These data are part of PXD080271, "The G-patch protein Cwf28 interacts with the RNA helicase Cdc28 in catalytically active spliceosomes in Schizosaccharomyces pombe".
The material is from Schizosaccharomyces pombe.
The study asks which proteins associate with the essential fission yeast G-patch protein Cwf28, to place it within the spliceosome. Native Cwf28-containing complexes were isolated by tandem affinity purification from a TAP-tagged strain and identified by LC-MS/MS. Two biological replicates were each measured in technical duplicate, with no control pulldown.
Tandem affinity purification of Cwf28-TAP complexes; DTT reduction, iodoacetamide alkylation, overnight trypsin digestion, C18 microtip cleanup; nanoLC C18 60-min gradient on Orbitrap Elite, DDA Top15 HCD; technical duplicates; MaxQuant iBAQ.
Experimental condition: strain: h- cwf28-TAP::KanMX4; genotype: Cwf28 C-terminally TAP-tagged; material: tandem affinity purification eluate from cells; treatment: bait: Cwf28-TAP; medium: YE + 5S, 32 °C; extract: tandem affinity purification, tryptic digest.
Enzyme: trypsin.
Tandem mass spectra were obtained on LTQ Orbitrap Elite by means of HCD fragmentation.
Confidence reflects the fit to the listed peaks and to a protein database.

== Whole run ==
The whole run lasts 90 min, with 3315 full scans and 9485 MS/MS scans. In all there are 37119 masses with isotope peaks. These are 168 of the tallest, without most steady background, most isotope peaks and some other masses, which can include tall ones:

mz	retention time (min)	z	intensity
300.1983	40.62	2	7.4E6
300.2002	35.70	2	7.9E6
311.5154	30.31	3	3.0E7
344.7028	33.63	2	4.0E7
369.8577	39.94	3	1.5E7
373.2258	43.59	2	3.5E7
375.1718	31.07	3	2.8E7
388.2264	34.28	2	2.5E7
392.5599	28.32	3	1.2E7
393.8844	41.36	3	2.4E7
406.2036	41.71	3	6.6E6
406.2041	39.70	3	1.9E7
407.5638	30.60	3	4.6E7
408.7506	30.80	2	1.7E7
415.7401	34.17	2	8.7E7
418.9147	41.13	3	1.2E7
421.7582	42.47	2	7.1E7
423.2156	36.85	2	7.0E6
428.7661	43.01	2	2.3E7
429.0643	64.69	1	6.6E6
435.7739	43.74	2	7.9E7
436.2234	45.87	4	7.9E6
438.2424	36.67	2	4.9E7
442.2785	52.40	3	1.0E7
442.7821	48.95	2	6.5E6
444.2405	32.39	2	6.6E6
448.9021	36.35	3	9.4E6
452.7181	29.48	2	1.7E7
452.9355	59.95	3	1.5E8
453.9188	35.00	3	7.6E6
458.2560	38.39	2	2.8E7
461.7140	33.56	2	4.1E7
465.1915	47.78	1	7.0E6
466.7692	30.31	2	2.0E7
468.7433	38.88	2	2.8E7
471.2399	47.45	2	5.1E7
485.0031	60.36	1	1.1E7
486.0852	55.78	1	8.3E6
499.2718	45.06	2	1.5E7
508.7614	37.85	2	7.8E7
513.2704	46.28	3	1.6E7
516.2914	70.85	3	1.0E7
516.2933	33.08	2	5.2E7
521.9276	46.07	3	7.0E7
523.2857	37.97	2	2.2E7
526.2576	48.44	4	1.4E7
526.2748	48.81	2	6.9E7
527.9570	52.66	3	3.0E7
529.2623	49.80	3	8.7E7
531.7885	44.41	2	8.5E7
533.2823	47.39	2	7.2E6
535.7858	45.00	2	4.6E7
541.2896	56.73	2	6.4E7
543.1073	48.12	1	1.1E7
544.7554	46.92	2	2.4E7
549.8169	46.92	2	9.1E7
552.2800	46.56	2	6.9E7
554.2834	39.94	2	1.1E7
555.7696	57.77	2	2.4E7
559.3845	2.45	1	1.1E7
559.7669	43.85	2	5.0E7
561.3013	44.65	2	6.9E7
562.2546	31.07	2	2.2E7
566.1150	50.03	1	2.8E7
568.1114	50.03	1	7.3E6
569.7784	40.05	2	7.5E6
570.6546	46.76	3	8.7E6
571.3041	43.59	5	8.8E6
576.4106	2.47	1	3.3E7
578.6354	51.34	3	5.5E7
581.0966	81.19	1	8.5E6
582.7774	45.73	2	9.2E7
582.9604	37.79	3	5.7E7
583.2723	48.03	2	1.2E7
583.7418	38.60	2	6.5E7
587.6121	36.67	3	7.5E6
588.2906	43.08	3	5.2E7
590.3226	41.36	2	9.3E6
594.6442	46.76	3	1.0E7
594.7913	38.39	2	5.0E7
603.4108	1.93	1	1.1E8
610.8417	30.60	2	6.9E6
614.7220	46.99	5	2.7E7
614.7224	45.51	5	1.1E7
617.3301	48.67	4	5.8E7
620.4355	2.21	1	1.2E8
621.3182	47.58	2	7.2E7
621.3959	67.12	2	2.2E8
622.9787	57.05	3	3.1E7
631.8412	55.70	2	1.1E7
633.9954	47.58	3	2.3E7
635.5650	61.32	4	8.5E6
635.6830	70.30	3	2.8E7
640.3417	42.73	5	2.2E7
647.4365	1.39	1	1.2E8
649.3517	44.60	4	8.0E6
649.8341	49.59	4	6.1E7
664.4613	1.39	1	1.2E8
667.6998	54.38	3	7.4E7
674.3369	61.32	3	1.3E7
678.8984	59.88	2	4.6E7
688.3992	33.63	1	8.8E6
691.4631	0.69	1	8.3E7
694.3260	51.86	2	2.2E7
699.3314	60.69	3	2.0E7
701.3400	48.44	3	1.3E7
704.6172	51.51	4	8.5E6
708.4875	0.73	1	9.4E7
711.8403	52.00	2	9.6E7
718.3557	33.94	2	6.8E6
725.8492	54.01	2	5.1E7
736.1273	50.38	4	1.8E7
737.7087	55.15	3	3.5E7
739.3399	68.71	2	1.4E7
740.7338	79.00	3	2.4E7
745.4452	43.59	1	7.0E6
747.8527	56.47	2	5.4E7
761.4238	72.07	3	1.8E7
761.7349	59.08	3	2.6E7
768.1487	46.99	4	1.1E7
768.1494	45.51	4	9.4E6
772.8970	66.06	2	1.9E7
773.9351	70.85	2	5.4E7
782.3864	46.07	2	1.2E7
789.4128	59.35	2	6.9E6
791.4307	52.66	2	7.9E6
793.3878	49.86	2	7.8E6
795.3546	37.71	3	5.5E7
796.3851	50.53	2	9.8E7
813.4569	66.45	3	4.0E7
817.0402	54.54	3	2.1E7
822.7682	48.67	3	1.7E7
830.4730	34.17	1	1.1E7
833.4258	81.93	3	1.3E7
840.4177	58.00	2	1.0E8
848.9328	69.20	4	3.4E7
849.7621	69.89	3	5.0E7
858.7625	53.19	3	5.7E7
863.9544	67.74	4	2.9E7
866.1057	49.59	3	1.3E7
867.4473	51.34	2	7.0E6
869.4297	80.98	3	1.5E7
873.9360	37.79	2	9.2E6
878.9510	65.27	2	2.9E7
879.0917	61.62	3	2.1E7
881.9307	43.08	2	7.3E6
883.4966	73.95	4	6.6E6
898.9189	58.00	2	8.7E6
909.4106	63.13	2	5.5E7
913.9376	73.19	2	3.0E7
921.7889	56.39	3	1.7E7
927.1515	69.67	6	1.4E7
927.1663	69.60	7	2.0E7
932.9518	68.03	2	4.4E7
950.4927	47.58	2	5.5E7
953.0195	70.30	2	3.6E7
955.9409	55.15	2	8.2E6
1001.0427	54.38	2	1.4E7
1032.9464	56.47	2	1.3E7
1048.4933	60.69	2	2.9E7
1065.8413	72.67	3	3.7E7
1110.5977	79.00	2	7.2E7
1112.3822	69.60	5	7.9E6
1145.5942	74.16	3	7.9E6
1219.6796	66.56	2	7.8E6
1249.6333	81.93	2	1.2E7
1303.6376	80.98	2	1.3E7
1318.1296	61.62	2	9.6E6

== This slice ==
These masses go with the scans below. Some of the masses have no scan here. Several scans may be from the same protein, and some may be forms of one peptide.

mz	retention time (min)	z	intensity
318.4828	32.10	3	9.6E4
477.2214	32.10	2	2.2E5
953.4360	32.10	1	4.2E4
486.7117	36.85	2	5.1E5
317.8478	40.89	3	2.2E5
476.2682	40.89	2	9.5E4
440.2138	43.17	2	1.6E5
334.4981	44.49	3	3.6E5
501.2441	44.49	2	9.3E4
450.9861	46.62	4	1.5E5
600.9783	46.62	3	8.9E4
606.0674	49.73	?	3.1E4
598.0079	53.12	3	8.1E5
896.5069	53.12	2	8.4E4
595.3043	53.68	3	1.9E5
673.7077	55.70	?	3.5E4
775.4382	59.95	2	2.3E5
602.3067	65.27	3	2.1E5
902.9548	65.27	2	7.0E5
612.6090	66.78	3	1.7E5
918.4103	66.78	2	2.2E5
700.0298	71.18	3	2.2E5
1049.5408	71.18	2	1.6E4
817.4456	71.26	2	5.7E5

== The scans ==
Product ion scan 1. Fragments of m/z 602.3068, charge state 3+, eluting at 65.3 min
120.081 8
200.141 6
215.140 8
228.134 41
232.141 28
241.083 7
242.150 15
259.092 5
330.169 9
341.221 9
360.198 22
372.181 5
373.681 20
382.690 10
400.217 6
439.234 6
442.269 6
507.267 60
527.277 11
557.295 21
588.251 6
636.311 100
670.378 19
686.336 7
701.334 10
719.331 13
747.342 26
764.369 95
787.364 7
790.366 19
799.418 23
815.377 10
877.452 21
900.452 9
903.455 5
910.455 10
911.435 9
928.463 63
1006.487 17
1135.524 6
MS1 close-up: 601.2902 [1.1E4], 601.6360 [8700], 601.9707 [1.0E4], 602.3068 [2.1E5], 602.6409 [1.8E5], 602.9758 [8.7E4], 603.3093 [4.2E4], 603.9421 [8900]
Candidates:
1. INITDLEELQEFQGR | confident, 99%
Source protein: Pre-mRNA-splicing factor cwf4 (cwf4, P87312)
Fragment ions:
ion	m/z
imm. F	120.081
a2	200.141
int IT	215.140
b2	228.134
y2	232.141
int EE-18	241.083
int LQ	242.150
int EE	259.092
int ITD	330.169
b3	341.221
y3	360.198
y6-18^2	373.681
y6^2	382.690
y7^2	439.234
b4	442.269
y4	507.267
b5	557.295
y5	636.311
b6	670.378
y6-17	747.342
y6	764.369
b7	799.418
y7	877.452
b8-18	910.455
b8-17	911.435
b8	928.463
y8	1006.487
y9	1135.524

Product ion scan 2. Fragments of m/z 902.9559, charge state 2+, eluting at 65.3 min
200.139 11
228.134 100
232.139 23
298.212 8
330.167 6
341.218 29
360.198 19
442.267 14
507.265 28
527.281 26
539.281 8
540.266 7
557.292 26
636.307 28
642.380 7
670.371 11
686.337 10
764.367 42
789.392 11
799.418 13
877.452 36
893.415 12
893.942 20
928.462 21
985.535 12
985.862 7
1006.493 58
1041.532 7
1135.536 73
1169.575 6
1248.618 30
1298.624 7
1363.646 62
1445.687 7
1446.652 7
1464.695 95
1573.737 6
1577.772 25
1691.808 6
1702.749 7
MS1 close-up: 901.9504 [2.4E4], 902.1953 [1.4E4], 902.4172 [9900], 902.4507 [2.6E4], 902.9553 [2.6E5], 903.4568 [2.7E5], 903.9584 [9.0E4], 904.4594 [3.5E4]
The same neutral mass as scan 1, at another charge and at about the same time. The peaks in common include scan 1's y2, y3, y4, y5, y6, y7, y8 and y9.
Candidates:
1. INITDLEELQEFQGR | confident, 99%
Source protein: Pre-mRNA-splicing factor cwf4 (cwf4, P87312)
Fragment ions:
ion	m/z
a2	200.139
b2	228.134
y2	232.139
int ITD	330.167
b3	341.218
y3	360.198
b4	442.267
y4	507.265
b5-18	539.281
b5-17	540.266
b5	557.292
y5	636.307
a6	642.380
b6	670.371
y6	764.367
y13^2	789.392
b7	799.418
y7	877.452
prec-18^2	893.942
b8	928.462
y8	1006.493
y9	1135.536
y10	1248.618
y11	1363.646
y12	1464.695
y13	1577.772
y14	1691.808

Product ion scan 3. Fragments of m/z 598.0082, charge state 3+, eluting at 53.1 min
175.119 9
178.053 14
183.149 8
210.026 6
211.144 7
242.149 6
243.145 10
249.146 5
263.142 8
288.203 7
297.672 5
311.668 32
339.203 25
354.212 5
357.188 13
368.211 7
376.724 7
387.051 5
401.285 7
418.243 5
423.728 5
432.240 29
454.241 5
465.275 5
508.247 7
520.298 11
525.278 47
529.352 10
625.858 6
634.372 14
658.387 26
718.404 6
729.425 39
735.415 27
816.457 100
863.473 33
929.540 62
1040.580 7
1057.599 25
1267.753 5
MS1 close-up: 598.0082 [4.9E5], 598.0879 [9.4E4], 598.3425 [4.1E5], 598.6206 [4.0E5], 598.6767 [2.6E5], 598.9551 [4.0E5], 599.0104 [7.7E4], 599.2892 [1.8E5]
Candidates:
1. NKNPAPIQISAEQLLR | confident, 99%
Source protein: Pre-mRNA-splicing factor cwf4 (cwf4, P87312)
Fragment ions:
ion	m/z
y1	175.119
int PI-28	183.149
int PI	211.144
int IQ	242.149
b2	243.145
b5^2	263.142
y2	288.203
b6^2	311.668
int PIQ	339.203
b3	357.188
b7^2	368.211
y3	401.285
b8-17^2	423.728
b8^2	432.240
b4	454.241
y8^2	465.275
b5-17	508.247
y9-18^2	520.298
b5	525.278
y11-17^2	625.858
y11^2	634.372
y5	658.387
y6	729.425
b7	735.415
y7	816.457
b8	863.473
y8	929.540
y9-17	1040.580
y9	1057.599

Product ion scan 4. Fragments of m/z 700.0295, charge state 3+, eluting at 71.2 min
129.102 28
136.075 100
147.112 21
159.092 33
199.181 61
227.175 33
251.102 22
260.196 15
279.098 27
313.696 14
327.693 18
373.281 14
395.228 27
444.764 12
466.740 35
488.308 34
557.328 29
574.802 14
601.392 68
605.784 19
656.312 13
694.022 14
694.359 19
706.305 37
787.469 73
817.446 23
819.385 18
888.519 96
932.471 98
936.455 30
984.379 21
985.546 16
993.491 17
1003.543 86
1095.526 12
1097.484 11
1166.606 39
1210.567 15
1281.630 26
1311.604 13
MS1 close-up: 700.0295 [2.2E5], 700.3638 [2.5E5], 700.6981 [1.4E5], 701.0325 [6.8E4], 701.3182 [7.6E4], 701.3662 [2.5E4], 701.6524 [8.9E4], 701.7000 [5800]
Candidates:
1. LLKDSPYDYDTWLDLLK | confident, 99%
Source protein: Pre-mRNA-splicing factor cwf4 (cwf4, P87312)
Fragment ions:
ion	m/z
y1-18	129.102
imm. Y	136.075
y1	147.112
imm. W	159.092
a2	199.181
b2	227.175
int YD-28	251.102
y2	260.196
int YD	279.098
b6^2	327.693
y3	373.281
y7^2	444.764
b8^2	466.740
y4	488.308
b5	557.328
y9-18^2	574.802
y5	601.392
b10^2	605.784
b11^2	656.312
prec-18^3	694.022
prec-17^3	694.359
y6	787.469
b7	817.446
y7	888.519
b8	932.471
y15^2	936.455
y8	1003.543
b9	1095.526
y9	1166.606
b10	1210.567
y10	1281.630
b11	1311.604

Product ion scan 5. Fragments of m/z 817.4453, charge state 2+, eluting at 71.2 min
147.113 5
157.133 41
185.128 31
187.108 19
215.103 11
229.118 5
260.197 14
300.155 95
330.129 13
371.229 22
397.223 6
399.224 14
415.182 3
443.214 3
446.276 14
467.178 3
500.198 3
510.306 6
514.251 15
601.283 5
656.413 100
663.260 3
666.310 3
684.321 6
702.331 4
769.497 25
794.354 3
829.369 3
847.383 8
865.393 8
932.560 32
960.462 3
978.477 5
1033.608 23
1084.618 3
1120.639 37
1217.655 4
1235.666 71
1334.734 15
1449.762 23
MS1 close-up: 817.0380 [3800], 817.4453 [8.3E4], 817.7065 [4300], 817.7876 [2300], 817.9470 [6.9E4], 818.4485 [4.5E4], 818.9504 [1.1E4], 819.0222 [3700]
Candidates:
1. ALDVDSTYIPLWLK | confident, 99%
Source protein: Pre-mRNA-splicing factor cwf4 (cwf4, P87312)
Fragment ions:
ion	m/z
y1	147.113
a2	157.133
b2	185.128
int DV-28	187.108
int DV	215.103
int LD	229.118
y2	260.197
b3	300.155
int DVD	330.129
a4	371.229
int PLW	397.223
b4	399.224
int LDVD	443.214
y3	446.276
int DSTY	467.178
int IPLW	510.306
b5	514.251
b6	601.283
y5	656.413
b7-18	684.321
b7	702.331
y6	769.497
b8-18	847.383
b8	865.393
y7	932.560
b9-18	960.462
b9	978.477
y8	1033.608
y9	1120.639
y10-18	1217.655
y10	1235.666
y11	1334.734
y12	1449.762

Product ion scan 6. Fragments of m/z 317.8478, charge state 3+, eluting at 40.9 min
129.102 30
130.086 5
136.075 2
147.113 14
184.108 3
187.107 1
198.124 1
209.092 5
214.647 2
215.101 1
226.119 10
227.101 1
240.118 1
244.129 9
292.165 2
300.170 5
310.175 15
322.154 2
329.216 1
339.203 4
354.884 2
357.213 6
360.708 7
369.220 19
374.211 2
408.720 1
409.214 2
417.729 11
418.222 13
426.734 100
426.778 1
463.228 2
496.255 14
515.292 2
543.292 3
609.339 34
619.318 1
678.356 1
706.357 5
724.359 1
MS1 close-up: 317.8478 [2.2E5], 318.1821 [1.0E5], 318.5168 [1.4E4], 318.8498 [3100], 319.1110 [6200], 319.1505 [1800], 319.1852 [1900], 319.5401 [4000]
Candidates:
1. VDKLWYK | confident, 99%
Source protein: Pre-mRNA-splicing factor cwf4 (cwf4, P87312)
Fragment ions:
ion	m/z
y1-18	129.102
y1-17	130.086
imm. Y	136.075
y1	147.113
a2	187.107
b2	215.101
y3-17^2	240.118
int DK	244.129
y2-18	292.165
int LW	300.170
y2	310.175
int DKL	357.213
y5-17^2	360.708
y5^2	369.220
y6-18^2	417.729
y6-17^2	418.222
y6^2	426.734
y3	496.255
int DKLW	543.292
y4	609.339

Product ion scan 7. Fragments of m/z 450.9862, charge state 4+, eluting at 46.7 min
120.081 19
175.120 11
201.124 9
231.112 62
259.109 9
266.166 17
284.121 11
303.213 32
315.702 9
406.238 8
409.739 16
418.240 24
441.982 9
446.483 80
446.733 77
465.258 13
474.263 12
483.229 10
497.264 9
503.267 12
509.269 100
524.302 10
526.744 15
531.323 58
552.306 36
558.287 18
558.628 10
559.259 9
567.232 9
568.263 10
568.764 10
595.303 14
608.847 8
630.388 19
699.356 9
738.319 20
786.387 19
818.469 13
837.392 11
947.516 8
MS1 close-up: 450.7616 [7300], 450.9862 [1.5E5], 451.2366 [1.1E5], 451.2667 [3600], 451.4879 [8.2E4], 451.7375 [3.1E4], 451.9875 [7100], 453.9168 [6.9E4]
Candidates:
1. QFGDHLGVESTVLDKR | confident, 99%
Source protein: Pre-mRNA-splicing factor cwf4 (cwf4, P87312)
Fragment ions:
ion	m/z
imm. F	120.081
y1	175.120
int TV	201.124
b2-17	259.109
y4^2	266.166
b5-18^2	284.121
y2	303.213
y5^2	315.702
y11^3	406.238
y7^2	409.739
y3	418.240
prec-18^4	446.483
prec-17^4	446.733
y8-18^2	465.258
y8^2	474.263
b9-18^2	483.229
y14^3	509.269
b10-18^2	526.744
y4	531.323
y10^2	552.306
y15^3	558.287
b5-18	567.232
y11^2	608.847
y5	630.388
b7-17	738.319
y7	818.469
b8-17	837.392
y8	947.516

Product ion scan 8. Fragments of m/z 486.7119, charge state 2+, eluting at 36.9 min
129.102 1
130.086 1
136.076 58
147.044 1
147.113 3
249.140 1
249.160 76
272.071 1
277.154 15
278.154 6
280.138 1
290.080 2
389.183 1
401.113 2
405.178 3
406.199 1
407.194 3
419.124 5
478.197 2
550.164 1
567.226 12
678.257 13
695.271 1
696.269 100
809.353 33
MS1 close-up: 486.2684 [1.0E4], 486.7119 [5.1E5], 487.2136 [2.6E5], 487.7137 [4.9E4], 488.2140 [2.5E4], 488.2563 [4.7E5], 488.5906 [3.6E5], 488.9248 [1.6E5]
Candidates:
1. YIEC(cam)EMK | confident, 99%
Source protein: Pre-mRNA-splicing factor cwf4 (cwf4, P87312)
Fragment ions:
ion	m/z
y1-18	129.102
y1-17	130.086
imm. Y	136.076
y1	147.113
a2	249.160
int EC(cam)-18	272.071
b2	277.154
y2	278.154
int EC(cam)	290.080
y3-18	389.183
int EC(cam)E-18	401.113
y6^2	405.178
b3	406.199
y3	407.194
int EC(cam)E	419.124
prec-17^2	478.197
int EC(cam)EM	550.164
y4	567.226
y5-18	678.257
b5	695.271
y5	696.269
y6	809.353

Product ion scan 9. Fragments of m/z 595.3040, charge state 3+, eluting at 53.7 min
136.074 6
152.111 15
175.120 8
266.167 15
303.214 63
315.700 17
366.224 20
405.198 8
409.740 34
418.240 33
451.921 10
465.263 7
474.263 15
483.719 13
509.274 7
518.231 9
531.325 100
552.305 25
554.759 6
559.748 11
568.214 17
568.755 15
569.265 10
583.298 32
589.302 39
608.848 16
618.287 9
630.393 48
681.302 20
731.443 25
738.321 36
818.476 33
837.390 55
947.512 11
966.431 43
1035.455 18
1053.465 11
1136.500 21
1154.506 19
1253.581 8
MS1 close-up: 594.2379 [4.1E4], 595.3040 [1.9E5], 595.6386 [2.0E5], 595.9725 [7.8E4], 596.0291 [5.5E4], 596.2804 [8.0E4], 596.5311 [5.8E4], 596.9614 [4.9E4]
Relative to scan 7, this peptide measures about 17.03 Da lighter. Recurring here: that scan's y5^2, y7, y7^2, y8, y8^2, y10^2, y11^2 and y14^3.
Candidates:
1. (pyro)-QFGDHLGVESTVLDKR | confident, 99%
Source protein: Pre-mRNA-splicing factor cwf4 (cwf4, P87312)
Fragment ions:
ion	m/z
y2^2	152.111
y1	175.120
y4^2	266.167
y2	303.214
y5^2	315.700
y6^2	366.224
y7^2	409.740
y3	418.240
y8^2	474.263
b9^2	483.719
y14^3	509.274
b10-18^2	518.231
y4	531.325
y10^2	552.305
b5	568.214
b11-18^2	568.755
prec-18^3	589.302
y11^2	608.848
b12-18^2	618.287
y5	630.393
b6	681.302
y6	731.443
b7	738.321
y7	818.476
b8	837.390
y8	947.512
b9	966.431
b10-18	1035.455
b10	1053.465
b11-18	1136.500
b11	1154.506
b12	1253.581

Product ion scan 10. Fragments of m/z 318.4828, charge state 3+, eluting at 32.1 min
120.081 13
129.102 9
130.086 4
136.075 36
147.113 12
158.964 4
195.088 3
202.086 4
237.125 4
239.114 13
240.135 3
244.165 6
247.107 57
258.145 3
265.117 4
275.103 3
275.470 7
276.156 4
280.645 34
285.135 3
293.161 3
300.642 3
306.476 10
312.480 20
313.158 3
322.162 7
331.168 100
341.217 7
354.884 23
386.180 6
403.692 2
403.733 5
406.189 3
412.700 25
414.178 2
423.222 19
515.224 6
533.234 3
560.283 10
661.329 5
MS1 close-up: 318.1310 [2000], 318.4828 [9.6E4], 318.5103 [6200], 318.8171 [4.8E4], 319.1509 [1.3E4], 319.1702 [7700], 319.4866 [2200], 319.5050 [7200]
Candidates:
1. EYTHFEK | confident, 99%
Source protein: Pre-mRNA-splicing factor cwf4 (cwf4, P87312)
Fragment ions:
ion	m/z
imm. F	120.081
y1-18	129.102
y1-17	130.086
imm. Y	136.075
y1	147.113
int TH	239.114
y2-18	258.145
a2	265.117
b2-18	275.103
y6^3	275.470
y2	276.156
y4^2	280.645
int HF	285.135
prec-18^3	312.480
y5-18^2	322.162
y5^2	331.168
int THF	386.180
y6-18^2	403.692
y6^2	412.700
int HFE	414.178
y3	423.222
int THFE	515.224
y4	560.283
y5	661.329

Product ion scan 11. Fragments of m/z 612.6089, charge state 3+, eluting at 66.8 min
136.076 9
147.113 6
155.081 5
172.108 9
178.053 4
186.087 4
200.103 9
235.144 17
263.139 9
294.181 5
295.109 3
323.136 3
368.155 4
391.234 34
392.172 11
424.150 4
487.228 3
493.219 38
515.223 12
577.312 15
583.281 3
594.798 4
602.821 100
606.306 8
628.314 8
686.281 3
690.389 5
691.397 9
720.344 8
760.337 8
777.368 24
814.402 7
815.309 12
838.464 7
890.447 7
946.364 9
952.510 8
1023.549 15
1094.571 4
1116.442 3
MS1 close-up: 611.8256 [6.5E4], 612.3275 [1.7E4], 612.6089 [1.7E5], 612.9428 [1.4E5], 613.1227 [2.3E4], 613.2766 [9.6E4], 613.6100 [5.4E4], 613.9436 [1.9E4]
Candidates:
1. YVYMEEMLGNITGC(cam)R | confident, 99%
Source protein: Pre-mRNA-splicing factor cwf4 (cwf4, P87312)
Fragment ions:
ion	m/z
imm. Y	136.076
a2	235.144
b2	263.139
y3	392.172
int YME	424.150
y4	493.219
y5	606.306
b5	686.281
y6	720.344
y7-17	760.337
y7	777.368
y8	890.447
b7	946.364

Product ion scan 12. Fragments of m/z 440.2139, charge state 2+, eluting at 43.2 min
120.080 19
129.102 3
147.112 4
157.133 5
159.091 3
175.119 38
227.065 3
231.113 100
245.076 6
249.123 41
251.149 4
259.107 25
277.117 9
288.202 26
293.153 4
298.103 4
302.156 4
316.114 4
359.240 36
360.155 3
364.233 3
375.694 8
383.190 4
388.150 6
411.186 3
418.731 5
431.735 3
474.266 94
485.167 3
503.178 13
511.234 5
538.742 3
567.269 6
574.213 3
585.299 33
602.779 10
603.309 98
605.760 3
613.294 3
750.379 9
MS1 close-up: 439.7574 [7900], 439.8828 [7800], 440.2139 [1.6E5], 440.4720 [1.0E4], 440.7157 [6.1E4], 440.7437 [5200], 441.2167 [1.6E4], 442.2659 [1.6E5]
Candidates:
1. EFEDAIR | confident, 99%
Source protein: Pre-mRNA-splicing factor cwf4 (cwf4, P87312)
Fragment ions:
ion	m/z
imm. F	120.080
y1	175.119
int ED-18	227.065
int ED	245.076
a2	249.123
b2-18	259.107
b2	277.117
y2	288.202
y5-18^2	293.153
int EDA-18	298.103
y5^2	302.156
int EDA	316.114
y3	359.240
y6^2	375.694
b3-18	388.150
y4	474.266
b4-18	503.178
b5-18	574.213
y5-18	585.299
y5	603.309
y6	750.379

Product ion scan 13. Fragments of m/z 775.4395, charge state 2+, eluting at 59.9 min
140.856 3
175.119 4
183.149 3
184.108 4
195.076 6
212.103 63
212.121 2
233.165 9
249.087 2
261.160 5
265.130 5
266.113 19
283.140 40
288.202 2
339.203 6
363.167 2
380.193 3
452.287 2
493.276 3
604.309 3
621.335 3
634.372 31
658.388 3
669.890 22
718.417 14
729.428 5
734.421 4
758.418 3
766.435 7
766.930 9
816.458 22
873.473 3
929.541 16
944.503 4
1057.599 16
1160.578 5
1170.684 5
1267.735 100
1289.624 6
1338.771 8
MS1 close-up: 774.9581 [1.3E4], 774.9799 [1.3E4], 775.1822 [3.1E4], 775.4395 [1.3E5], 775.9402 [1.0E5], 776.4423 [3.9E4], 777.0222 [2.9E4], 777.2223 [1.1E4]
Compared with scan 3, this peptide measures about 242.14 Da lighter. Recurring here: that scan's y1, y2, y5, y6, y7, y8, y9 and y11^2. Shifted by that mass: scan 3's b4 to 212.103 (b2 here), b5 to 283.140 (b3 here), b7 to 493.276 (b5 here), b8 to 621.335 (b6 here).
Candidates:
1. NPAPIQISAEQLLR | confident, 99%
Source protein: Pre-mRNA-splicing factor cwf4 (cwf4, P87312)
Fragment ions:
ion	m/z
y1	175.119
a2	184.108
b2-17	195.076
b2	212.103
b3-18	265.130
b3-17	266.113
b3	283.140
y2	288.202
int PIQ	339.203
b4-17	363.167
b4	380.193
int PIQI	452.287
b5	493.276
b6-17	604.309
b6	621.335
y11^2	634.372
y5	658.388
y12^2	669.890
y13^2	718.417
y6	729.428
b7	734.421
prec-18^2	766.435
prec-17^2	766.930
y7	816.458
y8	929.541
y9	1057.599
y10	1170.684
y11	1267.735
y12	1338.771

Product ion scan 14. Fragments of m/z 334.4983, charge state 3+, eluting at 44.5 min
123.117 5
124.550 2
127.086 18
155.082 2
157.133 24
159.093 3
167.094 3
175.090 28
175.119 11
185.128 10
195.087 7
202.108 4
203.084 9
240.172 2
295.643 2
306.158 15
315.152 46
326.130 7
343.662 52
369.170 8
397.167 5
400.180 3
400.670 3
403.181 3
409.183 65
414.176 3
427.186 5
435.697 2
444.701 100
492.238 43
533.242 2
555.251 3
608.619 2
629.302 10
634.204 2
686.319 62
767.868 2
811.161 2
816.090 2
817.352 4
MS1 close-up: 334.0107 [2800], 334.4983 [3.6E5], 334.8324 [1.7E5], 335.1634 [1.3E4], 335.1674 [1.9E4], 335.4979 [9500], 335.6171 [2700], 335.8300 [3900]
Candidates:
1. LAMGHWMR | confident, 99%
Source protein: Pre-mRNA-splicing factor cwf4 (cwf4, P87312)
Fragment ions:
ion	m/z
a2	157.133
imm. W	159.093
int GH-28	167.094
int AM-28	175.090
y1	175.119
b2	185.128
int GH	195.087
int AM	203.084
y2	306.158
y4^2	315.152
int MGH	326.130
y5^2	343.662
int AMGH	397.167
y6-17^2	400.670
y6^2	409.183
y7^2	444.701
y3	492.238
y4	629.302
y5	686.319
y6	817.352

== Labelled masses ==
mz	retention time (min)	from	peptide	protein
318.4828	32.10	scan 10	EYTHFEK	cwf4
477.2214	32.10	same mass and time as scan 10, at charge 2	EYTHFEK	cwf4
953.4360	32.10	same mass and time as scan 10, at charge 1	EYTHFEK	cwf4
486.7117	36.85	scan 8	YIEC(cam)EMK	cwf4
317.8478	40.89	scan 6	VDKLWYK	cwf4
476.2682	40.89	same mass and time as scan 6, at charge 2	VDKLWYK	cwf4
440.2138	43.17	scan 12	EFEDAIR	cwf4
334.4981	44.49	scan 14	LAMGHWMR	cwf4
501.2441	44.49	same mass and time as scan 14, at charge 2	LAMGHWMR	cwf4
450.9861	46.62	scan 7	QFGDHLGVESTVLDKR	cwf4
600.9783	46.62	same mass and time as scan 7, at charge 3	QFGDHLGVESTVLDKR	cwf4
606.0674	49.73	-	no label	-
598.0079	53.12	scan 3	NKNPAPIQISAEQLLR	cwf4
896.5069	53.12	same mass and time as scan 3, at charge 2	NKNPAPIQISAEQLLR	cwf4
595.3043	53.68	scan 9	(pyro)-QFGDHLGVESTVLDKR	cwf4
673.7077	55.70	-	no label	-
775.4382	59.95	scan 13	NPAPIQISAEQLLR	cwf4
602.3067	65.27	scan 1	INITDLEELQEFQGR	cwf4
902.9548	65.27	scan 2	INITDLEELQEFQGR	cwf4
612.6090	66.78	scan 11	YVYMEEMLGNITGC(cam)R	cwf4
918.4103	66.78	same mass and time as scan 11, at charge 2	YVYMEEMLGNITGC(cam)R	cwf4
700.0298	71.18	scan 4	LLKDSPYDYDTWLDLLK	cwf4
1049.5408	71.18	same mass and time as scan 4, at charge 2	LLKDSPYDYDTWLDLLK	cwf4
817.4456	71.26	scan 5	ALDVDSTYIPLWLK	cwf4

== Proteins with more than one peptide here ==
- Scans 1, 2, 3, 4, 5, 6, 7, 8, 9, 10, 11, 12, 13 and 14: 12 peptides of Pre-mRNA-splicing factor cwf4 (cwf4, P87312). These scans cover residues 10-25, 40-54, 58-64, 68-75, 96-116, 137-158, 282-304 and 311-327 of its 674 residues.